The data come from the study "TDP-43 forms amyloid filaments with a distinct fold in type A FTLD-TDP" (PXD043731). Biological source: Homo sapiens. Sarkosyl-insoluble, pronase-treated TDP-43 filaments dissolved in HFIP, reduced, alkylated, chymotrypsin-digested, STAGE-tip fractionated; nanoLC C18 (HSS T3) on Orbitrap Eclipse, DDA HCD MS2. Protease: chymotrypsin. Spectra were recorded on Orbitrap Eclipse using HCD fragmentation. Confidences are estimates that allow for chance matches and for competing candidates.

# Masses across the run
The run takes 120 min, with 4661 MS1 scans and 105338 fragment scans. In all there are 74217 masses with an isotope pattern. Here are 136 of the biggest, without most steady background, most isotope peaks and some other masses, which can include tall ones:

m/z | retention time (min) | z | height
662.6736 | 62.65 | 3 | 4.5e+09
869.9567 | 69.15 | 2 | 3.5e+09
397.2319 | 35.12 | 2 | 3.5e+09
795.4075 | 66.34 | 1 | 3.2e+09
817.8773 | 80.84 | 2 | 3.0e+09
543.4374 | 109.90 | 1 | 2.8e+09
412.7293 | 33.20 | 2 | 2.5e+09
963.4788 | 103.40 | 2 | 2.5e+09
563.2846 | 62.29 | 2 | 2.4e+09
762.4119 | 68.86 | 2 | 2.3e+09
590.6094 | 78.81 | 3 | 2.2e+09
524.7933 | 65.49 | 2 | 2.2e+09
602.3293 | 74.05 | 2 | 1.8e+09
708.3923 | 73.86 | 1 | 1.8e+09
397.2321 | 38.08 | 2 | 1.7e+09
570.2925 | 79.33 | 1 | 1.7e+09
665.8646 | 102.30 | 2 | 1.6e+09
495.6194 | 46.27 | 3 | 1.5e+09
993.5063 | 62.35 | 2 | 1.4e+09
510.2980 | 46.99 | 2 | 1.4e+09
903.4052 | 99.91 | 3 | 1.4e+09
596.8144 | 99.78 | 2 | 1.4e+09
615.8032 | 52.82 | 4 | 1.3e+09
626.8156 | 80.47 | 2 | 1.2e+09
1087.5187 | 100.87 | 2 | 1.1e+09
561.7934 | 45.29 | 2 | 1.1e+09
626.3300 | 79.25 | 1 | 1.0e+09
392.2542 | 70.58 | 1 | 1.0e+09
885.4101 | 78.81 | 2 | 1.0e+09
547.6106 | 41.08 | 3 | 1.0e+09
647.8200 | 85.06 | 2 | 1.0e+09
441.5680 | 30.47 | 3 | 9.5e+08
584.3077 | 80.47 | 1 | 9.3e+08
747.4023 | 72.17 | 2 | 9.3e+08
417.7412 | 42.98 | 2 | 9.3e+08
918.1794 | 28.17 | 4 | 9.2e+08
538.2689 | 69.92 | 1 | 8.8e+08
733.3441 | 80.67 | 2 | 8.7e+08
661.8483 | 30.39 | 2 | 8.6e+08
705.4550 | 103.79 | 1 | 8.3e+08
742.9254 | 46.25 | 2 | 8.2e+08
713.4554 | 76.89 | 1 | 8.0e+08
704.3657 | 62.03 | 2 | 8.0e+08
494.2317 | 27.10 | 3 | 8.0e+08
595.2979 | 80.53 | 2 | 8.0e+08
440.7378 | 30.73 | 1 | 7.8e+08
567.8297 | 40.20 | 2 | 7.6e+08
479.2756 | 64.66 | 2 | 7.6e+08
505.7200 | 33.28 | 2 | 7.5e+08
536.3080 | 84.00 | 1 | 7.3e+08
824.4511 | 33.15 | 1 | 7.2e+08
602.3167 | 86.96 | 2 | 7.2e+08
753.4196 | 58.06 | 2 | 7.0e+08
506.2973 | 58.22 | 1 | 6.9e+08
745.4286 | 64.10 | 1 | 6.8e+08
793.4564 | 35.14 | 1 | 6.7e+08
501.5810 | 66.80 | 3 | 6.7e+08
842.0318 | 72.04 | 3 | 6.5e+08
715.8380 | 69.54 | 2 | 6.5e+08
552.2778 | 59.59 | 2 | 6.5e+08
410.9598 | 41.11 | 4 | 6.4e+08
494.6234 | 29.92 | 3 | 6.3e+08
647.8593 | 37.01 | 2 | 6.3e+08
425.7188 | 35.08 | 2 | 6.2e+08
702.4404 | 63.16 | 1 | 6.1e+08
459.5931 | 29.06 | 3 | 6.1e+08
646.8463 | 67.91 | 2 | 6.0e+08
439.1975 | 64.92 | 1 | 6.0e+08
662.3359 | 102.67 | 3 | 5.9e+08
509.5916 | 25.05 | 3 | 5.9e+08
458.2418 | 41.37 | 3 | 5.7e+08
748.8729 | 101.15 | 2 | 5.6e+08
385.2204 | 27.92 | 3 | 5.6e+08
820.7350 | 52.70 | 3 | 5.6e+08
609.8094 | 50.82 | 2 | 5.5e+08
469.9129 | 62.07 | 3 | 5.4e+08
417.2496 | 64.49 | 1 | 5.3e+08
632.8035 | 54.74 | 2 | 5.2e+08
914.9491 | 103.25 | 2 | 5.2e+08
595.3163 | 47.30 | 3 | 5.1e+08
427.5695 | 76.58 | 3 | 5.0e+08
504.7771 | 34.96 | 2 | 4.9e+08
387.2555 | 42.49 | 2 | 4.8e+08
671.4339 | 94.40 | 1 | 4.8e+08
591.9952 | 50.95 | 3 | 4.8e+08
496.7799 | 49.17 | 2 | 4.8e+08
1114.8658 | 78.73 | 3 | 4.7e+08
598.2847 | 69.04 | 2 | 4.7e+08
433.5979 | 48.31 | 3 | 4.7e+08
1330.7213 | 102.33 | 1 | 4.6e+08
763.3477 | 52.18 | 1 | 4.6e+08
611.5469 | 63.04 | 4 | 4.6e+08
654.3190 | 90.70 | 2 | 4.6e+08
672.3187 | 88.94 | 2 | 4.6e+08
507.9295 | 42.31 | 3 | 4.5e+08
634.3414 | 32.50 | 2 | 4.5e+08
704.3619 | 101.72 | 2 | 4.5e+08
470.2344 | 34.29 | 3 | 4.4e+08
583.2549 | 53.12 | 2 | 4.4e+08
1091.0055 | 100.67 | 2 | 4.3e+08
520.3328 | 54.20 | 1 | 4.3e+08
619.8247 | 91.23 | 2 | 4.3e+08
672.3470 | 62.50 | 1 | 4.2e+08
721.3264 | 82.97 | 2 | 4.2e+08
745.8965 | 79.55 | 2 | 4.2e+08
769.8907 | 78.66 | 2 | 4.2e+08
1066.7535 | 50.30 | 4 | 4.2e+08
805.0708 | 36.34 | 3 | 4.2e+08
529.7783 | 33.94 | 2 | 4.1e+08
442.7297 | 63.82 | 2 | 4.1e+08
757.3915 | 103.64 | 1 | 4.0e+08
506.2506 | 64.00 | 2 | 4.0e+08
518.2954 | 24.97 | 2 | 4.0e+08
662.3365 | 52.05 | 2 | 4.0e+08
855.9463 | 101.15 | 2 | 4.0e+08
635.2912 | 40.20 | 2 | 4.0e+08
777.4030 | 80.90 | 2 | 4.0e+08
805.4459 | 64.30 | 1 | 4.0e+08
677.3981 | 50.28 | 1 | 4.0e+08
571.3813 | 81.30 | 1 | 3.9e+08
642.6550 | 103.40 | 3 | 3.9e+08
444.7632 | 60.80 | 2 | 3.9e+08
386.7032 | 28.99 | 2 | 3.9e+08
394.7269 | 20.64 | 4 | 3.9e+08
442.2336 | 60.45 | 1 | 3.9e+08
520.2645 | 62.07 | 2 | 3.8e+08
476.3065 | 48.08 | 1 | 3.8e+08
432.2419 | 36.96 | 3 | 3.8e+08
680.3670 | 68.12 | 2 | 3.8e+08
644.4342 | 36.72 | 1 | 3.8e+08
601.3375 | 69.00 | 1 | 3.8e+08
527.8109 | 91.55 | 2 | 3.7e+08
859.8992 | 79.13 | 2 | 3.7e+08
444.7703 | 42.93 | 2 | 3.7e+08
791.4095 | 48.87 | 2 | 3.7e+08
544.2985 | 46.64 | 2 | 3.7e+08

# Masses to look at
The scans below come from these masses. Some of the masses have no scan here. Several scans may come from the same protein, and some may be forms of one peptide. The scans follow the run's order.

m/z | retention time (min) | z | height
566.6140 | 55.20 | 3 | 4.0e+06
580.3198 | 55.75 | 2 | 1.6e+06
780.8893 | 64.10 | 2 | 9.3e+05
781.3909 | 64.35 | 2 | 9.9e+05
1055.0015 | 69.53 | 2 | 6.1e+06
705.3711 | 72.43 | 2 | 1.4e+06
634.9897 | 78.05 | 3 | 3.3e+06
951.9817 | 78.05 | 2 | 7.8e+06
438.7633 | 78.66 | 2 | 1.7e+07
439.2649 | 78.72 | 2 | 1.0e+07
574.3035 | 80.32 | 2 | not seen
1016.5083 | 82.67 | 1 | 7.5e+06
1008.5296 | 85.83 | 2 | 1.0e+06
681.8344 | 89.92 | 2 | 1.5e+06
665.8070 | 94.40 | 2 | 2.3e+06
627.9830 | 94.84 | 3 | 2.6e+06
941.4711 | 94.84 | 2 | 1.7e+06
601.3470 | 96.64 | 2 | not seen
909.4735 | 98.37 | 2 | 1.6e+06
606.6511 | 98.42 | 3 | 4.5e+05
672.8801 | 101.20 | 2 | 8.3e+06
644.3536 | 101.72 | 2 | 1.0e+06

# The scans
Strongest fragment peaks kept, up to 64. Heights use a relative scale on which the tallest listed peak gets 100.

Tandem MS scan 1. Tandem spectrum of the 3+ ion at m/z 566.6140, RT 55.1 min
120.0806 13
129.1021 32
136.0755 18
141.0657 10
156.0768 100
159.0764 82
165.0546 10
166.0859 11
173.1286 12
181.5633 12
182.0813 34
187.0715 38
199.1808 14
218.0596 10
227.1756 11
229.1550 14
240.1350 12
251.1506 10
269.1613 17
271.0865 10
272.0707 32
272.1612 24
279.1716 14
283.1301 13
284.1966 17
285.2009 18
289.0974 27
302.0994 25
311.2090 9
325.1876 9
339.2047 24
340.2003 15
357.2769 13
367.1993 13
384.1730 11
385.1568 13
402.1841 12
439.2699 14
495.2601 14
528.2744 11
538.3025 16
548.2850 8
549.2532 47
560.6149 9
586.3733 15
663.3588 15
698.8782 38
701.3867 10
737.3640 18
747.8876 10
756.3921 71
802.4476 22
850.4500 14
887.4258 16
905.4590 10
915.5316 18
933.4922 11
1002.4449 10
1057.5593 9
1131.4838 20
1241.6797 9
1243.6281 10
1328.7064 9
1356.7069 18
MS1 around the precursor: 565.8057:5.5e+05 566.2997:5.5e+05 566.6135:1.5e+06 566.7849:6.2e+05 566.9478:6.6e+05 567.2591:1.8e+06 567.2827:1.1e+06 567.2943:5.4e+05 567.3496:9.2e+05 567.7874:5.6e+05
Ranking:
1. DADAIREC[Carbamidomethyl]AEKVALH (99%)
Source protein: Kalirin (KALRN, O60229)
Ions assigned:
120.0806 13 unknown
129.1021 32 unknown
136.0755 18 unknown
141.0657 10 unknown
156.0768 100 y1
159.0764 82 a2
165.0546 10 unknown
166.0859 11 unknown
173.1286 12 unknown
181.5633 12 unknown
182.0813 34 unknown
187.0715 38 b2
199.1808 14 unknown
218.0596 10 unknown
227.1756 11 unknown
229.1550 14 unknown
240.1350 12 unknown
251.1506 10 y2-H2O
269.1613 17 y2
271.0865 10 unknown
272.0707 32 unknown
272.1612 24 unknown
279.1716 14 unknown
283.1301 13 unknown
284.1966 17 VAL internal
285.2009 18 unknown
289.0974 27 unknown
302.0994 25 b3
311.2090 9 unknown
325.1876 9 unknown
339.2047 24 unknown
340.2003 15 y3
357.2769 13 unknown
367.1993 13 unknown
384.1730 11 unknown
385.1568 13 unknown
402.1841 12 unknown
439.2699 14 y4
495.2601 14 unknown
528.2744 11 y14 3+
538.3025 16 unknown
548.2850 8 unknown
549.2532 47 unknown
560.6149 9 parent-H2O 3+
586.3733 15 unknown
663.3588 15 y11 2+
698.8782 38 y12 2+
701.3867 10 unknown
737.3640 18 unknown
747.8876 10 unknown
756.3921 71 y13 2+
802.4476 22 unknown
850.4500 14 unknown
887.4258 16 unknown
905.4590 10 unknown
915.5316 18 unknown
933.4922 11 unknown
1002.4449 10 b9
1057.5593 9 unknown
1131.4838 20 b10
1241.6797 9 unknown
1243.6281 10 unknown
1328.7064 9 unknown
1356.7069 18 unknown

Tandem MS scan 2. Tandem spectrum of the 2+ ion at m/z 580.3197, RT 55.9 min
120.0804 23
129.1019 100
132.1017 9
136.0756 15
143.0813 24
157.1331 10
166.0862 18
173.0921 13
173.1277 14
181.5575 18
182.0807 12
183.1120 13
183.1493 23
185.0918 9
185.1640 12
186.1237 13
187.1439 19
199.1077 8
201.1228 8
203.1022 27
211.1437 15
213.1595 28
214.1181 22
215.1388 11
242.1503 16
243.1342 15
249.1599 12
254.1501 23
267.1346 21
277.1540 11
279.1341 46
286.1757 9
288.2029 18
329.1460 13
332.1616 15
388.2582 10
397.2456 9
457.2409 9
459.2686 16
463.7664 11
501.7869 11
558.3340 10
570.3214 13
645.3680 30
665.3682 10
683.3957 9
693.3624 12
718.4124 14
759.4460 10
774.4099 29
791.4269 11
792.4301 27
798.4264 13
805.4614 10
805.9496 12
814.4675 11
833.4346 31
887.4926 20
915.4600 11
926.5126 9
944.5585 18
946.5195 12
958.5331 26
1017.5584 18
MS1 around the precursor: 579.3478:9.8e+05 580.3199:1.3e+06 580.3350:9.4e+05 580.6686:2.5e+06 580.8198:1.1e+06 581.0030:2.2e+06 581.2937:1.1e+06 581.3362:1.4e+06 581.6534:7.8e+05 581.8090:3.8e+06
Ranking:
1. AAALDERSTIL (45%)
2. AAALDERSTLL (45%)
Source protein: Kalirin (KALRN, O60229) (or a close relative)
Ions assigned, taking the likeliest candidate:
120.0804 23 unknown
129.1019 100 unknown
132.1017 9 y1
136.0756 15 unknown
143.0813 24 b2
157.1331 10 unknown
166.0862 18 unknown
173.0921 13 unknown
173.1277 14 unknown
181.5575 18 unknown
182.0807 12 unknown
183.1120 13 unknown
183.1493 23 unknown
185.0918 9 unknown
185.1640 12 unknown
186.1237 13 a3
187.1439 19 unknown
199.1077 8 unknown
201.1228 8 unknown
203.1022 27 unknown
211.1437 15 unknown
213.1595 28 unknown
214.1181 22 b3
215.1388 11 unknown
242.1503 16 unknown
243.1342 15 unknown
249.1599 12 unknown
254.1501 23 unknown
267.1346 21 unknown
277.1540 11 unknown
279.1341 46 unknown
286.1757 9 unknown
288.2029 18 unknown
329.1460 13 unknown
332.1616 15 unknown
388.2582 10 unknown
397.2456 9 unknown
457.2409 9 unknown
459.2686 16 unknown
463.7664 11 unknown
501.7869 11 unknown
558.3340 10 unknown
570.3214 13 unknown
645.3680 30 unknown
665.3682 10 unknown
683.3957 9 unknown
693.3624 12 unknown
718.4124 14 y6
759.4460 10 unknown
774.4099 29 unknown
791.4269 11 unknown
792.4301 27 unknown
798.4264 13 unknown
805.4614 10 unknown
805.9496 12 unknown
814.4675 11 unknown
833.4346 31 y7
887.4926 20 unknown
915.4600 11 b9
926.5126 9 unknown
944.5585 18 unknown
946.5195 12 y8
958.5331 26 unknown
1017.5584 18 y9

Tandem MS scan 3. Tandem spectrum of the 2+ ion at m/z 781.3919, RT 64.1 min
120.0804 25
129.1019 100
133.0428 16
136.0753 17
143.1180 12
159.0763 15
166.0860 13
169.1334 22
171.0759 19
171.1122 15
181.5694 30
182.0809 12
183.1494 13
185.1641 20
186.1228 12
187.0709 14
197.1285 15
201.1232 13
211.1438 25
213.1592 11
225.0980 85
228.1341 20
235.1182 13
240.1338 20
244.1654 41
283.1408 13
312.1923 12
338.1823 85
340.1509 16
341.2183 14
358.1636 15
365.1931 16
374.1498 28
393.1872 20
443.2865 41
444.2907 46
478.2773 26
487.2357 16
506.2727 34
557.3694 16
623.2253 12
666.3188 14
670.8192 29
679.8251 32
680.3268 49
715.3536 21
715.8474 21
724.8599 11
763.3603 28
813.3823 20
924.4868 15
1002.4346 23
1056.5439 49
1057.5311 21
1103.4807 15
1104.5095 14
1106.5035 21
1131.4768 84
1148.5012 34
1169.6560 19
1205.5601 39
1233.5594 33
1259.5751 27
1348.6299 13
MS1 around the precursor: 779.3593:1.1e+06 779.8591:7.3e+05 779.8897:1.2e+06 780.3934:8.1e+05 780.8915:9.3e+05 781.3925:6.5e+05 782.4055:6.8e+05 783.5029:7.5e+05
Ranking:
1. DADAIREC[Carbamidomethyl]AEKVAL as its M+1 isotope (65%)
2. anything else (35%)
Source protein: Kalirin (KALRN, O60229), if the peptide is right
Ions assigned:
120.0804 25 unknown
129.1019 100 unknown
133.0428 16 immonium C(cam)
136.0753 17 unknown
143.1180 12 unknown
159.0763 15 a2
166.0860 13 unknown
169.1334 22 unknown
171.0759 19 unknown
171.1122 15 unknown
181.5694 30 unknown
182.0809 12 unknown
183.1494 13 unknown
185.1641 20 unknown
186.1228 12 unknown
187.0709 14 b2
197.1285 15 unknown
201.1232 13 unknown
211.1438 25 unknown
213.1592 11 unknown
225.0980 85 unknown
228.1341 20 unknown
235.1182 13 unknown
240.1338 20 unknown
244.1654 41 unknown
283.1408 13 unknown
312.1923 12 unknown
338.1823 85 unknown
340.1509 16 unknown
341.2183 14 unknown
358.1636 15 unknown
365.1931 16 unknown
374.1498 28 unknown
393.1872 20 unknown
443.2865 41 unknown
444.2907 46 unknown
478.2773 26 unknown
487.2357 16 unknown
506.2727 34 unknown
557.3694 16 unknown
623.2253 12 unknown
666.3188 14 unknown
670.8192 29 b12-H2O 2+
679.8251 32 b12 2+
680.3268 49 b12 2+ M+1
715.3536 21 unknown
715.8474 21 unknown
724.8599 11 unknown
763.3603 28 unknown
813.3823 20 unknown
924.4868 15 unknown
1002.4346 23 b9
1056.5439 49 unknown
1057.5311 21 unknown
1103.4807 15 a10
1104.5095 14 unknown
1106.5035 21 unknown
1131.4768 84 b10
1148.5012 34 unknown
1169.6560 19 unknown
1205.5601 39 unknown
1233.5594 33 unknown
1259.5751 27 b11
1348.6299 13 unknown

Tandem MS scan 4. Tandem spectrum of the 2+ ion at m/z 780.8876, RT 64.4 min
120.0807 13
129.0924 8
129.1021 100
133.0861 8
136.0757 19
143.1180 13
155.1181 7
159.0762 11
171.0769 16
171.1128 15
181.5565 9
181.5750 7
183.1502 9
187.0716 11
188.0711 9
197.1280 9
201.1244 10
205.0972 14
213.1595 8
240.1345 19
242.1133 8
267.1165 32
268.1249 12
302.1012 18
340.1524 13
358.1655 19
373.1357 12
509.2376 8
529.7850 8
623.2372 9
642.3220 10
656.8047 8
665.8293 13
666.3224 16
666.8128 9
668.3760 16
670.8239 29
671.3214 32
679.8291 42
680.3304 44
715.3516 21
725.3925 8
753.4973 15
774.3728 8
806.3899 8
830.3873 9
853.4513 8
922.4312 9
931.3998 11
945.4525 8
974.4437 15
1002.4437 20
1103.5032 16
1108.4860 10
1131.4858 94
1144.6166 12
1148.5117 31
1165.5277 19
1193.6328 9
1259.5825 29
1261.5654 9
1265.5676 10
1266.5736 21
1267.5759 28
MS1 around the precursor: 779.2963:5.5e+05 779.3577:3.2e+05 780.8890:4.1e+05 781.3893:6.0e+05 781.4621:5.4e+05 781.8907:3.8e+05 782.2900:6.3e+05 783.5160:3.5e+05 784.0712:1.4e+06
Relative to scan 1, the neutral mass is about 137.06 Da lighter. The peaks in common include scan 1's b2, b3, b9 and b10.
Ranking:
1. DADAIREC[Carbamidomethyl]AEKVAL (99%)
Source protein: Kalirin (KALRN, O60229)
Ions assigned:
120.0807 13 unknown
129.0924 8 unknown
129.1021 100 unknown
133.0861 8 unknown
136.0757 19 unknown
143.1180 13 unknown
155.1181 7 unknown
159.0762 11 a2
171.0769 16 unknown
171.1128 15 unknown
181.5565 9 unknown
181.5750 7 unknown
183.1502 9 unknown
187.0716 11 b2
188.0711 9 unknown
197.1280 9 unknown
201.1244 10 unknown
205.0972 14 unknown
213.1595 8 unknown
240.1345 19 unknown
242.1133 8 unknown
267.1165 32 unknown
268.1249 12 unknown
302.1012 18 b3
340.1524 13 unknown
358.1655 19 unknown
373.1357 12 b4
509.2376 8 unknown
529.7850 8 unknown
623.2372 9 unknown
642.3220 10 b6
656.8047 8 unknown
665.8293 13 unknown
666.3224 16 unknown
666.8128 9 unknown
668.3760 16 unknown
670.8239 29 b12-H2O 2+
671.3214 32 b12-NH3 2+
679.8291 42 b12 2+
680.3304 44 b12 2+ M+1
715.3516 21 b13 2+
725.3925 8 unknown
753.4973 15 unknown
774.3728 8 unknown
806.3899 8 unknown
830.3873 9 unknown
853.4513 8 unknown
922.4312 9 unknown
931.3998 11 b8
945.4525 8 unknown
974.4437 15 a9
1002.4437 20 b9
1103.5032 16 unknown
1108.4860 10 unknown
1131.4858 94 b10
1144.6166 12 unknown
1148.5117 31 unknown
1165.5277 19 unknown
1193.6328 9 unknown
1259.5825 29 b11
1261.5654 9 unknown
1265.5676 10 unknown
1266.5736 21 unknown
1267.5759 28 unknown

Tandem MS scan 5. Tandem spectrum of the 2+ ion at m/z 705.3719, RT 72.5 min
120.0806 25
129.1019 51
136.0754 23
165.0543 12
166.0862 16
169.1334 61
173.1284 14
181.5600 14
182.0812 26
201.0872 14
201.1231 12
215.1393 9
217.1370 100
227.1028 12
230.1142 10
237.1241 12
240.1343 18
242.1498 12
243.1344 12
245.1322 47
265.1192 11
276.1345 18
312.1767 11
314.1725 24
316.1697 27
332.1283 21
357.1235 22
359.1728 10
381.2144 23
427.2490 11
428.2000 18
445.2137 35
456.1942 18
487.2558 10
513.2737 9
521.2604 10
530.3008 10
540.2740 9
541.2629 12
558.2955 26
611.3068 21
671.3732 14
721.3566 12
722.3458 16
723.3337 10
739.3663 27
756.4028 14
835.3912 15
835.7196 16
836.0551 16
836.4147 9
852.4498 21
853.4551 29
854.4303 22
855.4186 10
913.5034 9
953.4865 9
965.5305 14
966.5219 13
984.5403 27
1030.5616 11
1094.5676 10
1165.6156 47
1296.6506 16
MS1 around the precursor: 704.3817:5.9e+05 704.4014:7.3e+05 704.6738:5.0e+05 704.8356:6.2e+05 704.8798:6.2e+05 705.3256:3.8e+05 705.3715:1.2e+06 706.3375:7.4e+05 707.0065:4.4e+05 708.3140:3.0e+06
Ranking:
1. IMAELLQTEKAY (50%)
2. IMAELIQTEKAY (50%)
Source protein: Kalirin (KALRN, O60229) (or a close relative)
Ions assigned, taking the likeliest candidate:
120.0806 25 unknown
129.1019 51 unknown
136.0754 23 immonium Y
165.0543 12 unknown
166.0862 16 unknown
169.1334 61 unknown
173.1284 14 unknown
181.5600 14 unknown
182.0812 26 y1
201.0872 14 AE internal
201.1231 12 unknown
215.1393 9 EL-CO internal
217.1370 100 a2
227.1028 12 unknown
230.1142 10 QT internal
237.1241 12 unknown
240.1343 18 unknown
242.1498 12 LQ internal
243.1344 12 EL internal
245.1322 47 b2
265.1192 11 unknown
276.1345 18 unknown
312.1767 11 unknown
314.1725 24 AEL internal
316.1697 27 b3
332.1283 21 MAE internal
357.1235 22 unknown
359.1728 10 unknown
381.2144 23 y3
427.2490 11 unknown
428.2000 18 unknown
445.2137 35 b4
456.1942 18 unknown
487.2558 10 QTEK internal
513.2737 9 unknown
521.2604 10 unknown
530.3008 10 a5
540.2740 9 unknown
541.2629 12 unknown
558.2955 26 b5
611.3068 21 y5
671.3732 14 b6
721.3566 12 y6-H2O
722.3458 16 y6-NH3
723.3337 10 unknown
739.3663 27 y6
756.4028 14 unknown
835.3912 15 unknown
835.7196 16 unknown
836.0551 16 unknown
836.4147 9 unknown
852.4498 21 y7
853.4551 29 unknown
854.4303 22 unknown
855.4186 10 unknown
913.5034 9 unknown
953.4865 9 unknown
965.5305 14 y8
966.5219 13 unknown
984.5403 27 unknown
1030.5616 11 unknown
1094.5676 10 y9
1165.6156 47 y10
1296.6506 16 y11

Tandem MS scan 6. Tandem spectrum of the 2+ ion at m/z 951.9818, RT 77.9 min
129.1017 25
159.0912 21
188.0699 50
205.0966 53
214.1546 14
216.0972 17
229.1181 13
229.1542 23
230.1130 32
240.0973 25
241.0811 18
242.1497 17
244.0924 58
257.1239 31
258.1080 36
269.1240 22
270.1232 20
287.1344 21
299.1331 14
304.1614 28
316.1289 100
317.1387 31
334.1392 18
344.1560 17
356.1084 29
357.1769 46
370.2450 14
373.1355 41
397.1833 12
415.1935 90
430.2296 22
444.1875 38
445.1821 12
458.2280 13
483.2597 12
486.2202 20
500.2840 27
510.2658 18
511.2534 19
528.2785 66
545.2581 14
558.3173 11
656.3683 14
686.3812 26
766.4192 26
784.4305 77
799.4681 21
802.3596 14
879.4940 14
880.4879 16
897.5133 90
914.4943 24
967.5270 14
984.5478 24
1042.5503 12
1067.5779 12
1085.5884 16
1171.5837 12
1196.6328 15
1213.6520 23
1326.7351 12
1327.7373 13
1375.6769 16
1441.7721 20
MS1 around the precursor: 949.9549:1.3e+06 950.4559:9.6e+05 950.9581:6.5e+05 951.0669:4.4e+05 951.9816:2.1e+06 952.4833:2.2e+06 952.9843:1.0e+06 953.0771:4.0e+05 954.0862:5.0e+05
Ranking:
1. ASQQIKQISTQLDQEW (99%)
Source protein: Kalirin (KALRN, O60229)
Ions assigned:
129.1017 25 unknown
159.0912 21 immonium W
188.0699 50 unknown
205.0966 53 y1
214.1546 14 QI-CO internal
216.0972 17 SQ internal
229.1181 13 LD internal
229.1542 23 unknown
230.1130 32 TQ internal
240.0973 25 QE-H2O internal
241.0811 18 unknown
242.1497 17 QI internal
244.0924 58 DQ internal
257.1239 31 QQ internal
258.1080 36 QE internal
269.1240 22 b3-H2O
270.1232 20 unknown
287.1344 21 b3
299.1331 14 unknown
304.1614 28 unknown
316.1289 100 y2-H2O
317.1387 31 unknown
334.1392 18 y2
344.1560 17 SQQ internal
356.1084 29 unknown
357.1769 46 QLD internal
370.2450 14 QIK internal
373.1355 41 DQE internal
397.1833 12 b4-H2O
415.1935 90 b4
430.2296 22 QIST internal
444.1875 38 y3-H2O
445.1821 12 unknown
458.2280 13 unknown
483.2597 12 unknown
486.2202 20 LDQE internal
500.2840 27 a5
510.2658 18 b5-H2O
511.2534 19 b5-NH3
528.2785 66 b5
545.2581 14 unknown
558.3173 11 unknown
656.3683 14 b6
686.3812 26 unknown
766.4192 26 b7-H2O
784.4305 77 b7
799.4681 21 unknown
802.3596 14 unknown
879.4940 14 unknown
880.4879 16 b8-NH3
897.5133 90 b8
914.4943 24 unknown
967.5270 14 b9-NH3
984.5478 24 b9
1042.5503 12 unknown
1067.5779 12 b10-H2O
1085.5884 16 b10
1171.5837 12 unknown
1196.6328 15 b11-NH3
1213.6520 23 b11
1326.7351 12 b12
1327.7373 13 b12 M+1
1375.6769 16 y11
1441.7721 20 b13

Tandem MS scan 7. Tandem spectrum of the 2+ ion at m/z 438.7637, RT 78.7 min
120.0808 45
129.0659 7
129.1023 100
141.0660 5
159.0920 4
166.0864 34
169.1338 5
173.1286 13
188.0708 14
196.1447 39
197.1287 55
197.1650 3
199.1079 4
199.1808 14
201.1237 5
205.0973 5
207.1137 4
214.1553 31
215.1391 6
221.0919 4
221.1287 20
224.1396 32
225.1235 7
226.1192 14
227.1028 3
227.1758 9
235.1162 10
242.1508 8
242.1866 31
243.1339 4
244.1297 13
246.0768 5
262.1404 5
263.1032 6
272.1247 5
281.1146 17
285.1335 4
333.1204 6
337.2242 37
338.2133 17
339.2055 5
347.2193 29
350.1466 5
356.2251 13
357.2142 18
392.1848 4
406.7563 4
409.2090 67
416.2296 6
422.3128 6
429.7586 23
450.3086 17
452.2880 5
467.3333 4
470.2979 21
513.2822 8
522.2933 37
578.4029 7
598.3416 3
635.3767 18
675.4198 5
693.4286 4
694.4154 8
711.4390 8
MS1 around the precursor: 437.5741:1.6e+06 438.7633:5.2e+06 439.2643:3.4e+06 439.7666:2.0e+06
Ranking:
1. QLLLKDF (99%)
Source protein: Kalirin (KALRN, O60229) (or a close relative)
Ions assigned:
120.0808 45 immonium F
129.0659 7 unknown
129.1023 100 unknown
141.0660 5 unknown
159.0920 4 unknown
166.0864 34 y1
169.1338 5 unknown
173.1286 13 unknown
188.0708 14 unknown
196.1447 39 unknown
197.1287 55 unknown
197.1650 3 unknown
199.1079 4 unknown
199.1808 14 LL-CO internal
201.1237 5 unknown
205.0973 5 unknown
207.1137 4 unknown
214.1553 31 a2
215.1391 6 unknown
221.0919 4 unknown
221.1287 20 unknown
224.1396 32 b2-H2O
225.1235 7 b2-NH3
226.1192 14 unknown
227.1028 3 unknown
227.1758 9 LL internal
235.1162 10 unknown
242.1508 8 b2
242.1866 31 LK internal
243.1339 4 unknown
244.1297 13 KD internal
246.0768 5 unknown
262.1404 5 unknown
263.1032 6 y2-H2O
272.1247 5 unknown
281.1146 17 y2
285.1335 4 unknown
333.1204 6 unknown
337.2242 37 b3-H2O
338.2133 17 unknown
339.2055 5 unknown
347.2193 29 b6-H2O 2+
350.1466 5 unknown
356.2251 13 b6 2+
357.2142 18 LKD internal
392.1848 4 y3-NH3
406.7563 4 unknown
409.2090 67 y3
416.2296 6 unknown
422.3128 6 unknown
429.7586 23 parent-H2O 2+
450.3086 17 b4-H2O
452.2880 5 unknown
467.3333 4 unknown
470.2979 21 LLKD internal
513.2822 8 unknown
522.2933 37 y4
578.4029 7 b5-H2O
598.3416 3 unknown
635.3767 18 y5
675.4198 5 unknown
693.4286 4 b6-H2O
694.4154 8 b6-NH3
711.4390 8 b6

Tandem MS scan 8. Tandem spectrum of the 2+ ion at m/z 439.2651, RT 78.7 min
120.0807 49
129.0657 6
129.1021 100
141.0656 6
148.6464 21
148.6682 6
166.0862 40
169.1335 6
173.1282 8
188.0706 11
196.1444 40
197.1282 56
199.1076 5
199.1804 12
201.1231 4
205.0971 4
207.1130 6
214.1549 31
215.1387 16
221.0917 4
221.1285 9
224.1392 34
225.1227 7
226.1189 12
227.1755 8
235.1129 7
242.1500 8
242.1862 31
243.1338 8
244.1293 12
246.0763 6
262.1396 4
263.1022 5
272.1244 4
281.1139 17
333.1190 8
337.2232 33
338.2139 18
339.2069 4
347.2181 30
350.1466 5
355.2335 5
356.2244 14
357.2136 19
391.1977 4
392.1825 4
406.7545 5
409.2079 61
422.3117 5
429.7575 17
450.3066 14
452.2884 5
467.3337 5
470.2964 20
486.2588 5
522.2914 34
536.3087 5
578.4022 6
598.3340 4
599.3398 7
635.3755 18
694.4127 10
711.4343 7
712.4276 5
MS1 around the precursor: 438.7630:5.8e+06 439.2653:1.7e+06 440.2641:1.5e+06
Ranking:
1. QLLLKDF as its M+1 isotope (99%)
Source protein: Kalirin (KALRN, O60229) (or a close relative)
Ions assigned:
120.0807 49 immonium F
129.0657 6 unknown
129.1021 100 unknown
141.0656 6 unknown
148.6464 21 unknown
148.6682 6 unknown
166.0862 40 y1
169.1335 6 unknown
173.1282 8 unknown
188.0706 11 unknown
196.1444 40 unknown
197.1282 56 unknown
199.1076 5 unknown
199.1804 12 LL-CO internal
201.1231 4 unknown
205.0971 4 unknown
207.1130 6 unknown
214.1549 31 a2
215.1387 16 unknown
221.0917 4 unknown
221.1285 9 unknown
224.1392 34 b2-H2O
225.1227 7 b2-NH3
226.1189 12 unknown
227.1755 8 LL internal
235.1129 7 unknown
242.1500 8 b2
242.1862 31 LK internal
243.1338 8 unknown
244.1293 12 KD internal
246.0763 6 unknown
262.1396 4 unknown
263.1022 5 y2-H2O
272.1244 4 unknown
281.1139 17 y2
333.1190 8 unknown
337.2232 33 b3-H2O
338.2139 18 unknown
339.2069 4 unknown
347.2181 30 b6-H2O 2+
350.1466 5 unknown
355.2335 5 b3
356.2244 14 b6 2+
357.2136 19 LKD internal
391.1977 4 y3-H2O
392.1825 4 y3-NH3
406.7545 5 unknown
409.2079 61 y3
422.3117 5 unknown
429.7575 17 parent-H2O 2+
450.3066 14 b4-H2O
452.2884 5 unknown
467.3337 5 unknown
470.2964 20 LLKD internal
486.2588 5 unknown
522.2914 34 y4
536.3087 5 unknown
578.4022 6 b5-H2O
598.3340 4 unknown
599.3398 7 unknown
635.3755 18 y5
694.4127 10 b6-NH3
711.4343 7 b6
712.4276 5 unknown

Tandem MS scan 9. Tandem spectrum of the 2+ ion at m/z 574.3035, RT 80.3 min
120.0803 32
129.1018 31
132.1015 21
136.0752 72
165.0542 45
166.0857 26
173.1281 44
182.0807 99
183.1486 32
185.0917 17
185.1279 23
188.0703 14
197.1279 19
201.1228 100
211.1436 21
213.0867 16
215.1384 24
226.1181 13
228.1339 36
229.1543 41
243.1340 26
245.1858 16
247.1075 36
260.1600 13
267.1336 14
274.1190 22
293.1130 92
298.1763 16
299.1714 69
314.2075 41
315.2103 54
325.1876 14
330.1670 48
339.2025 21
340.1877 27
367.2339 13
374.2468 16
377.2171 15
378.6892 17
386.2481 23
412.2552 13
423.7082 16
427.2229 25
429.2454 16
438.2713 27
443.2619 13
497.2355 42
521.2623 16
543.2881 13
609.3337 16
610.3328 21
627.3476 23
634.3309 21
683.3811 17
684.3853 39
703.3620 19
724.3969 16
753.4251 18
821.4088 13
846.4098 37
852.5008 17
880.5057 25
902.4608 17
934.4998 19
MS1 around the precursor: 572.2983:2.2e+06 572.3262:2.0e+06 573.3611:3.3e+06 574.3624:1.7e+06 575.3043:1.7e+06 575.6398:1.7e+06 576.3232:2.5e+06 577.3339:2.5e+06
Ranking:
1. LNALQSPIEY (99%)
Source protein: Kalirin (KALRN, O60229) (or a close relative)
Ions assigned:
120.0803 32 unknown
129.1018 31 unknown
132.1015 21 unknown
136.0752 72 immonium Y
165.0542 45 unknown
166.0857 26 unknown
173.1281 44 unknown
182.0807 99 y1
183.1486 32 unknown
185.0917 17 unknown
185.1279 23 unknown
188.0703 14 unknown
197.1279 19 unknown
201.1228 100 unknown
211.1436 21 unknown
213.0867 16 unknown
215.1384 24 unknown
226.1181 13 unknown
228.1339 36 b2
229.1543 41 unknown
243.1340 26 unknown
245.1858 16 unknown
247.1075 36 unknown
260.1600 13 unknown
267.1336 14 unknown
274.1190 22 unknown
293.1130 92 y2-H2O
298.1763 16 SPI internal
299.1714 69 b3
314.2075 41 unknown
315.2103 54 unknown
325.1876 14 unknown
330.1670 48 unknown
339.2025 21 unknown
340.1877 27 PIE internal
367.2339 13 unknown
374.2468 16 unknown
377.2171 15 unknown
378.6892 17 unknown
386.2481 23 unknown
412.2552 13 b4
423.7082 16 unknown
427.2229 25 unknown
429.2454 16 unknown
438.2713 27 unknown
443.2619 13 unknown
497.2355 42 unknown
521.2623 16 y4
543.2881 13 unknown
609.3337 16 b6-H2O
610.3328 21 unknown
627.3476 23 b6
634.3309 21 unknown
683.3811 17 unknown
684.3853 39 unknown
703.3620 19 unknown
724.3969 16 b7
753.4251 18 unknown
821.4088 13 unknown
846.4098 37 unknown
852.5008 17 unknown
880.5057 25 unknown
902.4608 17 y8-H2O
934.4998 19 unknown

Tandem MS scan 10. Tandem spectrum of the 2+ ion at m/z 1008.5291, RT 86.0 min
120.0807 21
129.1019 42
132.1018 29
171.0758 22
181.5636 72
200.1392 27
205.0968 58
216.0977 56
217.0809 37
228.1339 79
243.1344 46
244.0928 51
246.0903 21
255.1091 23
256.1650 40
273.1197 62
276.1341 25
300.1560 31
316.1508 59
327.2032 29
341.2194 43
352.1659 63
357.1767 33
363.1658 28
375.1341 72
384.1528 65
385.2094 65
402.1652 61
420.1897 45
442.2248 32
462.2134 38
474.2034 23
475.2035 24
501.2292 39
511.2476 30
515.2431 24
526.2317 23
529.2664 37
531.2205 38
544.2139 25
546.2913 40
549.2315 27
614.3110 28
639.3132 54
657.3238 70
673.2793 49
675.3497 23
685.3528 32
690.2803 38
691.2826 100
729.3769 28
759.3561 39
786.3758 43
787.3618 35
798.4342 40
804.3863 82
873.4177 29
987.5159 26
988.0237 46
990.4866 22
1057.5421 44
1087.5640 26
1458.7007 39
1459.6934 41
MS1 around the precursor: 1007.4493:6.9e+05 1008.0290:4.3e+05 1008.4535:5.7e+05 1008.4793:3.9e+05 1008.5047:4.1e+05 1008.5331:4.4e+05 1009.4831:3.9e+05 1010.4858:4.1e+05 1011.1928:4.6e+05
Ranking:
1. ALKENEIC[Carbamidomethyl]VSQGEVVQVL as its M+1 isotope (80%)
2. anything else (20%)
Source protein: Kalirin (KALRN, O60229), if the peptide is right
Ions assigned:
120.0807 21 unknown
129.1019 42 unknown
132.1018 29 y1
171.0758 22 unknown
181.5636 72 unknown
200.1392 27 unknown
205.0968 58 unknown
216.0977 56 unknown
217.0809 37 unknown
228.1339 79 unknown
243.1344 46 unknown
244.0928 51 unknown
246.0903 21 unknown
255.1091 23 unknown
256.1650 40 unknown
273.1197 62 unknown
276.1341 25 unknown
300.1560 31 unknown
316.1508 59 unknown
327.2032 29 unknown
341.2194 43 y3-H2O
352.1659 63 unknown
357.1767 33 unknown
363.1658 28 unknown
375.1341 72 unknown
384.1528 65 unknown
385.2094 65 unknown
402.1652 61 unknown
420.1897 45 unknown
442.2248 32 unknown
462.2134 38 unknown
474.2034 23 unknown
475.2035 24 unknown
501.2292 39 unknown
511.2476 30 unknown
515.2431 24 unknown
526.2317 23 unknown
529.2664 37 b9 2+
531.2205 38 unknown
544.2139 25 unknown
546.2913 40 unknown
549.2315 27 unknown
614.3110 28 unknown
639.3132 54 unknown
657.3238 70 unknown
673.2793 49 unknown
675.3497 23 unknown
685.3528 32 b6
690.2803 38 unknown
691.2826 100 unknown
729.3769 28 unknown
759.3561 39 unknown
786.3758 43 unknown
787.3618 35 unknown
798.4342 40 b7
804.3863 82 unknown
873.4177 29 unknown
987.5159 26 unknown
988.0237 46 unknown
990.4866 22 unknown
1057.5421 44 b9
1087.5640 26 unknown
1458.7007 39 b13
1459.6934 41 b13 M+1

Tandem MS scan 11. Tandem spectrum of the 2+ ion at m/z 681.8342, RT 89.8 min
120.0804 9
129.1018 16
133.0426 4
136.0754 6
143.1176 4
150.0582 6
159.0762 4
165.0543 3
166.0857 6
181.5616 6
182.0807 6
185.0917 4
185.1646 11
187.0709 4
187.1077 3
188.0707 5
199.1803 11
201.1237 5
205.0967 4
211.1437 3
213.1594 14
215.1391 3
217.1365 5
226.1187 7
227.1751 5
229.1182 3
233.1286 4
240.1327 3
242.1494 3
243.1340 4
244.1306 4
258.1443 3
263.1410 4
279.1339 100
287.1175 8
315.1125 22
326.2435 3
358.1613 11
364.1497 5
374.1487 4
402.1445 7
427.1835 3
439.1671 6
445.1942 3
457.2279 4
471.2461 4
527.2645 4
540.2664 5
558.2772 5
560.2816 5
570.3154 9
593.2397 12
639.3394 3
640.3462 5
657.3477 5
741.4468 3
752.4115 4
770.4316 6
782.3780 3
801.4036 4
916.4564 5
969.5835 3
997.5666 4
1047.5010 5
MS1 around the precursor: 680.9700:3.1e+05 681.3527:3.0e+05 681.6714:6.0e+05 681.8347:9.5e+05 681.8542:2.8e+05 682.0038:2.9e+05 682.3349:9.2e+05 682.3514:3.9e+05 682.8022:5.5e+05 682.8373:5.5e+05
Ranking:
1. LVIEDLSPGC[Carbamidomethyl]PY (98%)
Source protein: Kalirin (KALRN, O60229)
Ions assigned:
120.0804 9 unknown
129.1018 16 unknown
133.0426 4 immonium C(cam)
136.0754 6 immonium Y
143.1176 4 unknown
150.0582 6 unknown
159.0762 4 unknown
165.0543 3 unknown
166.0857 6 unknown
181.5616 6 unknown
182.0807 6 y1
185.0917 4 unknown
185.1646 11 a2
187.0709 4 unknown
187.1077 3 unknown
188.0707 5 unknown
199.1803 11 unknown
201.1237 5 unknown
205.0967 4 unknown
211.1437 3 unknown
213.1594 14 b2
215.1391 3 unknown
217.1365 5 unknown
226.1187 7 unknown
227.1751 5 unknown
229.1182 3 unknown
233.1286 4 unknown
240.1327 3 unknown
242.1494 3 unknown
243.1340 4 unknown
244.1306 4 unknown
258.1443 3 unknown
263.1410 4 unknown
279.1339 100 y2
287.1175 8 unknown
315.1125 22 PGC[Carbamidomethyl] internal
326.2435 3 b3
358.1613 11 IED internal
364.1497 5 unknown
374.1487 4 unknown
402.1445 7 SPGC[Carbamidomethyl] internal
427.1835 3 unknown
439.1671 6 y3
445.1942 3 EDLS internal
457.2279 4 VIED internal
471.2461 4 IEDL internal
527.2645 4 unknown
540.2664 5 unknown
558.2772 5 unknown
560.2816 5 unknown
570.3154 9 b5
593.2397 12 y5
639.3394 3 unknown
640.3462 5 unknown
657.3477 5 unknown
741.4468 3 unknown
752.4115 4 b7-H2O
770.4316 6 b7
782.3780 3 unknown
801.4036 4 unknown
916.4564 5 unknown
969.5835 3 unknown
997.5666 4 unknown
1047.5010 5 unknown

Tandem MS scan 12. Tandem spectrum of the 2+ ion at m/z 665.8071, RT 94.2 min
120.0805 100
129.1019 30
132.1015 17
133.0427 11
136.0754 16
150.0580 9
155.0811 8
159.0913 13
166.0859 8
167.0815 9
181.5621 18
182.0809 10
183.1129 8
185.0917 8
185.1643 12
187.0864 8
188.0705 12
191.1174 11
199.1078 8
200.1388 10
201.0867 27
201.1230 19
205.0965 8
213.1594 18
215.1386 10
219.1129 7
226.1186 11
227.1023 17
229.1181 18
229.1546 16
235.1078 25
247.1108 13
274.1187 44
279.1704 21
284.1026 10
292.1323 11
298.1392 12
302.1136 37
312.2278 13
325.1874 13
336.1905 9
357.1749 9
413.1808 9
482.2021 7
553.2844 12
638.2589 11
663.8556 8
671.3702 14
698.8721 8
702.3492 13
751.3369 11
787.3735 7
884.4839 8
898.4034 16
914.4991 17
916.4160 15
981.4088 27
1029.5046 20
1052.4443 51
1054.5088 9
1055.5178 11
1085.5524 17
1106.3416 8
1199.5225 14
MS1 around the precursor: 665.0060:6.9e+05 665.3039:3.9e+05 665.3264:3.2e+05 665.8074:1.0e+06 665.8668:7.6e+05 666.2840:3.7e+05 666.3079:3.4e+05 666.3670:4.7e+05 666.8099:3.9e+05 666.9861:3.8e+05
Ranking:
1. DWIENHGEAFL (99%)
Source protein: Kalirin (KALRN, O60229) (or a close relative)
Ions assigned:
120.0805 100 immonium F
129.1019 30 unknown
132.1015 17 y1
133.0427 11 unknown
136.0754 16 unknown
150.0580 9 unknown
155.0811 8 unknown
159.0913 13 immonium W
166.0859 8 unknown
167.0815 9 unknown
181.5621 18 unknown
182.0809 10 unknown
183.1129 8 unknown
185.0917 8 unknown
185.1643 12 unknown
187.0864 8 unknown
188.0705 12 unknown
191.1174 11 unknown
199.1078 8 unknown
200.1388 10 unknown
201.0867 27 unknown
201.1230 19 unknown
205.0965 8 unknown
213.1594 18 unknown
215.1386 10 unknown
219.1129 7 unknown
226.1186 11 unknown
227.1023 17 unknown
229.1181 18 unknown
229.1546 16 unknown
235.1078 25 unknown
247.1108 13 unknown
274.1187 44 a2
279.1704 21 y2
284.1026 10 b2-H2O
292.1323 11 unknown
298.1392 12 unknown
302.1136 37 b2
312.2278 13 unknown
325.1874 13 unknown
336.1905 9 unknown
357.1749 9 IEN internal
413.1808 9 unknown
482.2021 7 b8-H2O 2+
553.2844 12 unknown
638.2589 11 unknown
663.8556 8 unknown
671.3702 14 unknown
698.8721 8 unknown
702.3492 13 unknown
751.3369 11 unknown
787.3735 7 y7
884.4839 8 unknown
898.4034 16 y8-H2O
914.4991 17 unknown
916.4160 15 y8
981.4088 27 b8
1029.5046 20 y9
1052.4443 51 b9
1054.5088 9 unknown
1055.5178 11 unknown
1085.5524 17 unknown
1106.3416 8 unknown
1199.5225 14 b10

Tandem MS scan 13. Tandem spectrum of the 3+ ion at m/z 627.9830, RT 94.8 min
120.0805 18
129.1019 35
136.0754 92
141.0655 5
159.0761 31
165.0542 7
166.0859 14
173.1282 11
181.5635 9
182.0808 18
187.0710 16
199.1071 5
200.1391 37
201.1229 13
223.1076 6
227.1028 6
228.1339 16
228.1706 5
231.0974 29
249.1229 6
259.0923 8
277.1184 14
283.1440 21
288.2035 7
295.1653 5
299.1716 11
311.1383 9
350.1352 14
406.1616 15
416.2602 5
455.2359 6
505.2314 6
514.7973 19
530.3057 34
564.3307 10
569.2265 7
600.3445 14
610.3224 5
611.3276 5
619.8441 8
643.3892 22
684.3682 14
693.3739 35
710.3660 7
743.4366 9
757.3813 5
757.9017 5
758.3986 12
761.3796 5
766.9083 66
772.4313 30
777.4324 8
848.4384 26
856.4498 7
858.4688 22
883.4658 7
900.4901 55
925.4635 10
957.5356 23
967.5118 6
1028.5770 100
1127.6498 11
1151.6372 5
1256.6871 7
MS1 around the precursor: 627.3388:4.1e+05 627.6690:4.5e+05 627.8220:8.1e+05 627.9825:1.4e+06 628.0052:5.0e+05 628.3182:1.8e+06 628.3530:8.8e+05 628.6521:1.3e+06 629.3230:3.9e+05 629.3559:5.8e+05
Ranking:
1. DAYFEEVKQEINQRL (99%)
Source protein: Kalirin (KALRN, O60229)
Ions assigned:
120.0805 18 immonium F
129.1019 35 unknown
136.0754 92 immonium Y
141.0655 5 unknown
159.0761 31 a2
165.0542 7 unknown
166.0859 14 unknown
173.1282 11 unknown
181.5635 9 unknown
182.0808 18 unknown
187.0710 16 b2
199.1071 5 unknown
200.1391 37 IN-CO internal
201.1229 13 unknown
223.1076 6 unknown
227.1028 6 unknown
228.1339 16 IN internal
228.1706 5 VK internal
231.0974 29 EE-CO internal
249.1229 6 FE-CO internal
259.0923 8 EE internal
277.1184 14 FE internal
283.1440 21 YF-CO internal
288.2035 7 y2
295.1653 5 unknown
299.1716 11 unknown
311.1383 9 YF internal
350.1352 14 b3
406.1616 15 FEE internal
416.2602 5 y3
455.2359 6 unknown
505.2314 6 FEEV internal
514.7973 19 y8 2+
530.3057 34 y4
564.3307 10 y9 2+
569.2265 7 YFEE internal
600.3445 14 unknown
610.3224 5 unknown
611.3276 5 unknown
619.8441 8 y10-H2O 2+
643.3892 22 y5
684.3682 14 y11-H2O 2+
693.3739 35 y11 2+
710.3660 7 unknown
743.4366 9 unknown
757.3813 5 unknown
757.9017 5 y12-H2O 2+
758.3986 12 y12-NH3 2+
761.3796 5 unknown
766.9083 66 y12 2+
772.4313 30 y6
777.4324 8 unknown
848.4384 26 y13 2+
856.4498 7 unknown
858.4688 22 unknown
883.4658 7 y7-NH3
900.4901 55 y7
925.4635 10 unknown
957.5356 23 unknown
967.5118 6 unknown
1028.5770 100 y8
1127.6498 11 y9
1151.6372 5 unknown
1256.6871 7 y10

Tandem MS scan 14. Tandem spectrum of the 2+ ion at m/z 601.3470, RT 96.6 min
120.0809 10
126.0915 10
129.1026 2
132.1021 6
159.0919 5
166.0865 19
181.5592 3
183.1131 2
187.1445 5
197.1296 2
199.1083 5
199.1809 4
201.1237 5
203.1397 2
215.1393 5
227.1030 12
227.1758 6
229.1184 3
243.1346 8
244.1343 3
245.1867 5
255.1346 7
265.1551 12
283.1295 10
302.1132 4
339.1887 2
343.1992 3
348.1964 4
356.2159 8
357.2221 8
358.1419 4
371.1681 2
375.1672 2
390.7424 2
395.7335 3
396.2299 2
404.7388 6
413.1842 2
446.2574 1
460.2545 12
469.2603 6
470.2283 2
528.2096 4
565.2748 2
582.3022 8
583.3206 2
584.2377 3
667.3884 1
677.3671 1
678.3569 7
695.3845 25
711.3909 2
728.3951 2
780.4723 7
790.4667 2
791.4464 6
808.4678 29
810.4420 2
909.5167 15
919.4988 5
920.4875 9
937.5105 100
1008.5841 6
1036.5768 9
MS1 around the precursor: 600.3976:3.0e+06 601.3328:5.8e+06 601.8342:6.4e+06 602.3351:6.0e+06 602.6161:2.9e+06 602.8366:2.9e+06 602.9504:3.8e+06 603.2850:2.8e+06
Ranking:
1. TIQVGQTVELL as its M+1 isotope (85%)
2. anything else (15%)
Source protein: Kalirin (KALRN, O60229)
Ions assigned:
120.0809 10 unknown
126.0915 10 unknown
129.1026 2 unknown
132.1021 6 y1
159.0919 5 unknown
166.0865 19 unknown
181.5592 3 unknown
183.1131 2 unknown
187.1445 5 a2
197.1296 2 b2-H2O
199.1083 5 unknown
199.1809 4 unknown
201.1237 5 unknown
203.1397 2 unknown
215.1393 5 b2
227.1030 12 unknown
227.1758 6 y2-H2O
229.1184 3 unknown
243.1346 8 unknown
244.1343 3 unknown
245.1867 5 y2
255.1346 7 unknown
265.1551 12 unknown
283.1295 10 unknown
302.1132 4 unknown
339.1887 2 unknown
343.1992 3 b3
348.1964 4 unknown
356.2159 8 y3-H2O
357.2221 8 unknown
358.1419 4 unknown
371.1681 2 unknown
375.1672 2 unknown
390.7424 2 unknown
395.7335 3 unknown
396.2299 2 unknown
404.7388 6 unknown
413.1842 2 unknown
446.2574 1 unknown
460.2545 12 unknown
469.2603 6 unknown
470.2283 2 unknown
528.2096 4 unknown
565.2748 2 unknown
582.3022 8 unknown
583.3206 2 unknown
584.2377 3 unknown
667.3884 1 unknown
677.3671 1 unknown
678.3569 7 unknown
695.3845 25 unknown
711.3909 2 unknown
728.3951 2 b7
780.4723 7 unknown
790.4667 2 unknown
791.4464 6 unknown
808.4678 29 unknown
810.4420 2 b8-NH3
909.5167 15 unknown
919.4988 5 unknown
920.4875 9 unknown
937.5105 100 unknown
1008.5841 6 unknown
1036.5768 9 unknown

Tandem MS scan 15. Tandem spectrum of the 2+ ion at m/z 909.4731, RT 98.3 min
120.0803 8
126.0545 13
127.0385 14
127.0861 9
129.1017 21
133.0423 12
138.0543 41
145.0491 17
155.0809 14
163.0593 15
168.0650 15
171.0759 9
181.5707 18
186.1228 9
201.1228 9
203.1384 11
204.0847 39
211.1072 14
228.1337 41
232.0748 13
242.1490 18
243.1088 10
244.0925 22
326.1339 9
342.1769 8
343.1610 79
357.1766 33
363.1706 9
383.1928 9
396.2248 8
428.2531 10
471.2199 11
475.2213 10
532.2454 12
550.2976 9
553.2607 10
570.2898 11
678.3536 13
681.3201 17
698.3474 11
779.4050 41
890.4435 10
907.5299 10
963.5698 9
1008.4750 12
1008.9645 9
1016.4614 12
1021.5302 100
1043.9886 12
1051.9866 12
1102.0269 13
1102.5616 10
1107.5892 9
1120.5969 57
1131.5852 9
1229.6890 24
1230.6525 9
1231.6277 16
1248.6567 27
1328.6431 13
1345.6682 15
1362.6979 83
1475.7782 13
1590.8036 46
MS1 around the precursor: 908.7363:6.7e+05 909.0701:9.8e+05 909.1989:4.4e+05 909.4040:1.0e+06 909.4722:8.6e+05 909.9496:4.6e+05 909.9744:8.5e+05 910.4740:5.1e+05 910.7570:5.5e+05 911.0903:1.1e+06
Ranking:
1. VQDINQVLETQRDFL (99%)
Source protein: Kalirin (KALRN, O60229)
Ions assigned:
120.0803 8 immonium F
126.0545 13 unknown
127.0385 14 unknown
127.0861 9 unknown
129.1017 21 unknown
133.0423 12 unknown
138.0543 41 unknown
145.0491 17 unknown
155.0809 14 unknown
163.0593 15 unknown
168.0650 15 unknown
171.0759 9 unknown
181.5707 18 unknown
186.1228 9 unknown
201.1228 9 unknown
203.1384 11 unknown
204.0847 39 unknown
211.1072 14 b2-NH3
228.1337 41 b2
232.0748 13 unknown
242.1490 18 unknown
243.1088 10 NQ internal
244.0925 22 QD internal
326.1339 9 b3-NH3
342.1769 8 NQV internal
343.1610 79 b3
357.1766 33 QDI internal
363.1706 9 unknown
383.1928 9 unknown
396.2248 8 unknown
428.2531 10 unknown
471.2199 11 QDIN internal
475.2213 10 unknown
532.2454 12 unknown
550.2976 9 y4
553.2607 10 b5-NH3
570.2898 11 b5
678.3536 13 y5
681.3201 17 b6-NH3
698.3474 11 b6
779.4050 41 y6
890.4435 10 y7-H2O
907.5299 10 unknown
963.5698 9 unknown
1008.4750 12 unknown
1008.9645 9 unknown
1016.4614 12 unknown
1021.5302 100 y8
1043.9886 12 unknown
1051.9866 12 unknown
1102.0269 13 unknown
1102.5616 10 unknown
1107.5892 9 unknown
1120.5969 57 y9
1131.5852 9 unknown
1229.6890 24 unknown
1230.6525 9 y10-H2O
1231.6277 16 y10-NH3
1248.6567 27 y10
1328.6431 13 unknown
1345.6682 15 y11-NH3
1362.6979 83 y11
1475.7782 13 y12
1590.8036 46 y13

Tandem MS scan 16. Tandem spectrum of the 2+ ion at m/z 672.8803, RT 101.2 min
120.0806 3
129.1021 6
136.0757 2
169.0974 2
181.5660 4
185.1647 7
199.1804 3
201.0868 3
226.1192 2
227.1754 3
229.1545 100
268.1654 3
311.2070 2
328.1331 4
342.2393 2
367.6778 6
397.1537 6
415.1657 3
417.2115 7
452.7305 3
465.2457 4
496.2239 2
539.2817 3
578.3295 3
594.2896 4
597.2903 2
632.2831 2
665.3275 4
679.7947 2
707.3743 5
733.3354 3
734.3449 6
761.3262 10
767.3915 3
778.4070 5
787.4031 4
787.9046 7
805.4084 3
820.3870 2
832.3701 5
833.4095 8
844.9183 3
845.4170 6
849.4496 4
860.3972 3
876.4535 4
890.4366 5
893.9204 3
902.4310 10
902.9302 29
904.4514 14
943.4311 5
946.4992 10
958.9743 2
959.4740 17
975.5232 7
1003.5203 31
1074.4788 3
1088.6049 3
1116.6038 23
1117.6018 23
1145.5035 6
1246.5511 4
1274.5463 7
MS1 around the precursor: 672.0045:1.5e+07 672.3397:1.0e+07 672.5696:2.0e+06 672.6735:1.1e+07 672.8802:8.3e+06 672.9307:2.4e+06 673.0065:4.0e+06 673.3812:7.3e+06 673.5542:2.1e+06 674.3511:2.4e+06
Ranking:
1. LGPAAEIDHVIPL (99%)
Source protein: Kalirin (KALRN, O60229)
Ions assigned:
120.0806 3 unknown
129.1021 6 unknown
136.0757 2 unknown
169.0974 2 unknown
181.5660 4 unknown
185.1647 7 unknown
199.1804 3 unknown
201.0868 3 unknown
226.1192 2 GPA internal
227.1754 3 unknown
229.1545 100 y2
268.1654 3 b3
311.2070 2 unknown
328.1331 4 unknown
342.2393 2 y3
367.6778 6 unknown
397.1537 6 unknown
415.1657 3 unknown
417.2115 7 unknown
452.7305 3 b9 2+
465.2457 4 IDHV internal
496.2239 2 unknown
539.2817 3 b6
578.3295 3 unknown
594.2896 4 unknown
597.2903 2 PAAEID internal
632.2831 2 unknown
665.3275 4 unknown
679.7947 2 unknown
707.3743 5 unknown
733.3354 3 unknown
734.3449 6 unknown
761.3262 10 unknown
767.3915 3 b8
778.4070 5 unknown
787.4031 4 unknown
787.9046 7 unknown
805.4084 3 unknown
820.3870 2 unknown
832.3701 5 unknown
833.4095 8 unknown
844.9183 3 unknown
845.4170 6 unknown
849.4496 4 unknown
860.3972 3 unknown
876.4535 4 a9
890.4366 5 unknown
893.9204 3 unknown
902.4310 10 unknown
902.9302 29 unknown
904.4514 14 b9
943.4311 5 unknown
946.4992 10 unknown
958.9743 2 unknown
959.4740 17 unknown
975.5232 7 a10
1003.5203 31 b10
1074.4788 3 unknown
1088.6049 3 a11
1116.6038 23 b11
1117.6018 23 b11 M+1
1145.5035 6 unknown
1246.5511 4 unknown
1274.5463 7 unknown

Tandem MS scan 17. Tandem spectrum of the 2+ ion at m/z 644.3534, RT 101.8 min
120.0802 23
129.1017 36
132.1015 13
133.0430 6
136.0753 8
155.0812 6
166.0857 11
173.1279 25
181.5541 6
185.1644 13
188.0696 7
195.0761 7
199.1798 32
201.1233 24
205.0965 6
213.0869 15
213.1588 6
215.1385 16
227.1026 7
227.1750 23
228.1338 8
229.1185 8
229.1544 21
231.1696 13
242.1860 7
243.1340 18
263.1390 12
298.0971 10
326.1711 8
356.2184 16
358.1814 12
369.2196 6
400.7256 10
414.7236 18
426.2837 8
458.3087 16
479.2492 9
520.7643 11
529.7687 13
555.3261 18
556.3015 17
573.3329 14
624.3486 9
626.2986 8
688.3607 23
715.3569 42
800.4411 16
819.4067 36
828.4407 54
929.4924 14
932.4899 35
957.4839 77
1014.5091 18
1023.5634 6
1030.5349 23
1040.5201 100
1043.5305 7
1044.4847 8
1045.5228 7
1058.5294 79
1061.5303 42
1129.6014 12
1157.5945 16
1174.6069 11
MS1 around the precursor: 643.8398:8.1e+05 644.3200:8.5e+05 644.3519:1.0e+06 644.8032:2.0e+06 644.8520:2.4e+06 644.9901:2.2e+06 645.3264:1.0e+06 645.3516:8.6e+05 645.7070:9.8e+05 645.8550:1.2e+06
Ranking:
1. ILELMDDGRLL (99%)
Source protein: Kalirin (KALRN, O60229)
Ions assigned:
120.0802 23 unknown
129.1017 36 unknown
132.1015 13 y1
133.0430 6 unknown
136.0753 8 unknown
155.0812 6 unknown
166.0857 11 unknown
173.1279 25 unknown
181.5541 6 unknown
185.1644 13 unknown
188.0696 7 unknown
195.0761 7 unknown
199.1798 32 a2
201.1233 24 unknown
205.0965 6 unknown
213.0869 15 unknown
213.1588 6 unknown
215.1385 16 unknown
227.1026 7 unknown
227.1750 23 b2
228.1338 8 unknown
229.1185 8 unknown
229.1544 21 unknown
231.1696 13 unknown
242.1860 7 unknown
243.1340 18 unknown
263.1390 12 unknown
298.0971 10 unknown
326.1711 8 unknown
356.2184 16 b3
358.1814 12 unknown
369.2196 6 unknown
400.7256 10 unknown
414.7236 18 unknown
426.2837 8 unknown
458.3087 16 y4
479.2492 9 unknown
520.7643 11 unknown
529.7687 13 unknown
555.3261 18 y5-H2O
556.3015 17 y5-NH3
573.3329 14 y5
624.3486 9 unknown
626.2986 8 unknown
688.3607 23 y6
715.3569 42 b6
800.4411 16 unknown
819.4067 36 y7
828.4407 54 unknown
929.4924 14 unknown
932.4899 35 y8
957.4839 77 unknown
1014.5091 18 unknown
1023.5634 6 unknown
1030.5349 23 unknown
1040.5201 100 unknown
1043.5305 7 b9
1044.4847 8 y9-NH3
1045.5228 7 unknown
1058.5294 79 unknown
1061.5303 42 y9
1129.6014 12 unknown
1157.5945 16 y10-NH3
1174.6069 11 y10

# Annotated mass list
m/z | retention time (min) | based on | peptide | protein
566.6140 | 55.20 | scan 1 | DADAIREC[Carbamidomethyl]AEKVALH | KALRN
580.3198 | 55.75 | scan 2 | AAALDERSTIL (I or L uncertain) | KALRN (or a close relative)
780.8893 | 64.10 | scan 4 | DADAIREC[Carbamidomethyl]AEKVAL | KALRN
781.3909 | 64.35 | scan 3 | DADAIREC[Carbamidomethyl]AEKVAL as its M+1 isotope (uncertain) | KALRN, if the peptide is right
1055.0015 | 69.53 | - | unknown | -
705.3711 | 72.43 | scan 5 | IMAELLQTEKAY (I or L uncertain) | KALRN (or a close relative)
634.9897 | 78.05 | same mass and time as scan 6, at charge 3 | ASQQIKQISTQLDQEW | KALRN
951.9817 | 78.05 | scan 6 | ASQQIKQISTQLDQEW | KALRN
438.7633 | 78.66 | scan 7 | QLLLKDF | KALRN (or a close relative)
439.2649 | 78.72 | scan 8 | QLLLKDF as its M+1 isotope | KALRN (or a close relative)
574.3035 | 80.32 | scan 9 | LNALQSPIEY | KALRN (or a close relative)
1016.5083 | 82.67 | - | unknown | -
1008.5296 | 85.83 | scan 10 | ALKENEIC[Carbamidomethyl]VSQGEVVQVL as its M+1 isotope (uncertain) | KALRN, if the peptide is right
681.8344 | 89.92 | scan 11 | LVIEDLSPGC[Carbamidomethyl]PY | KALRN
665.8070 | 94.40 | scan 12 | DWIENHGEAFL | KALRN (or a close relative)
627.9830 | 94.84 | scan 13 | DAYFEEVKQEINQRL | KALRN
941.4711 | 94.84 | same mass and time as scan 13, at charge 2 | DAYFEEVKQEINQRL | KALRN
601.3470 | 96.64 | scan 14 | TIQVGQTVELL as its M+1 isotope | KALRN
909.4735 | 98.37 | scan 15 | VQDINQVLETQRDFL | KALRN
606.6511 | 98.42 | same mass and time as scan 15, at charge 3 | VQDINQVLETQRDFL | KALRN
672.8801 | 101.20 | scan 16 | LGPAAEIDHVIPL | KALRN
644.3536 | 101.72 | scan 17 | ILELMDDGRLL | KALRN

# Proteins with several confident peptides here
- Scans 1, 2, 4, 5, 6, 7, 8, 9, 11, 12, 13, 14, 15, 16 and 17: 14 peptides of Kalirin (KALRN, O60229). These scans cover residues 385-400, 404-414, 550-560, 973-987, 1039-1051, 1285-1296, 1666-1676, 2036-2050, 2067-2073, 2218-2241, 2627-2638 and 2756-2766 of its 2986 residues. 5 of the peptides could also come from a close relative. Scans 3 and 10 may belong here too.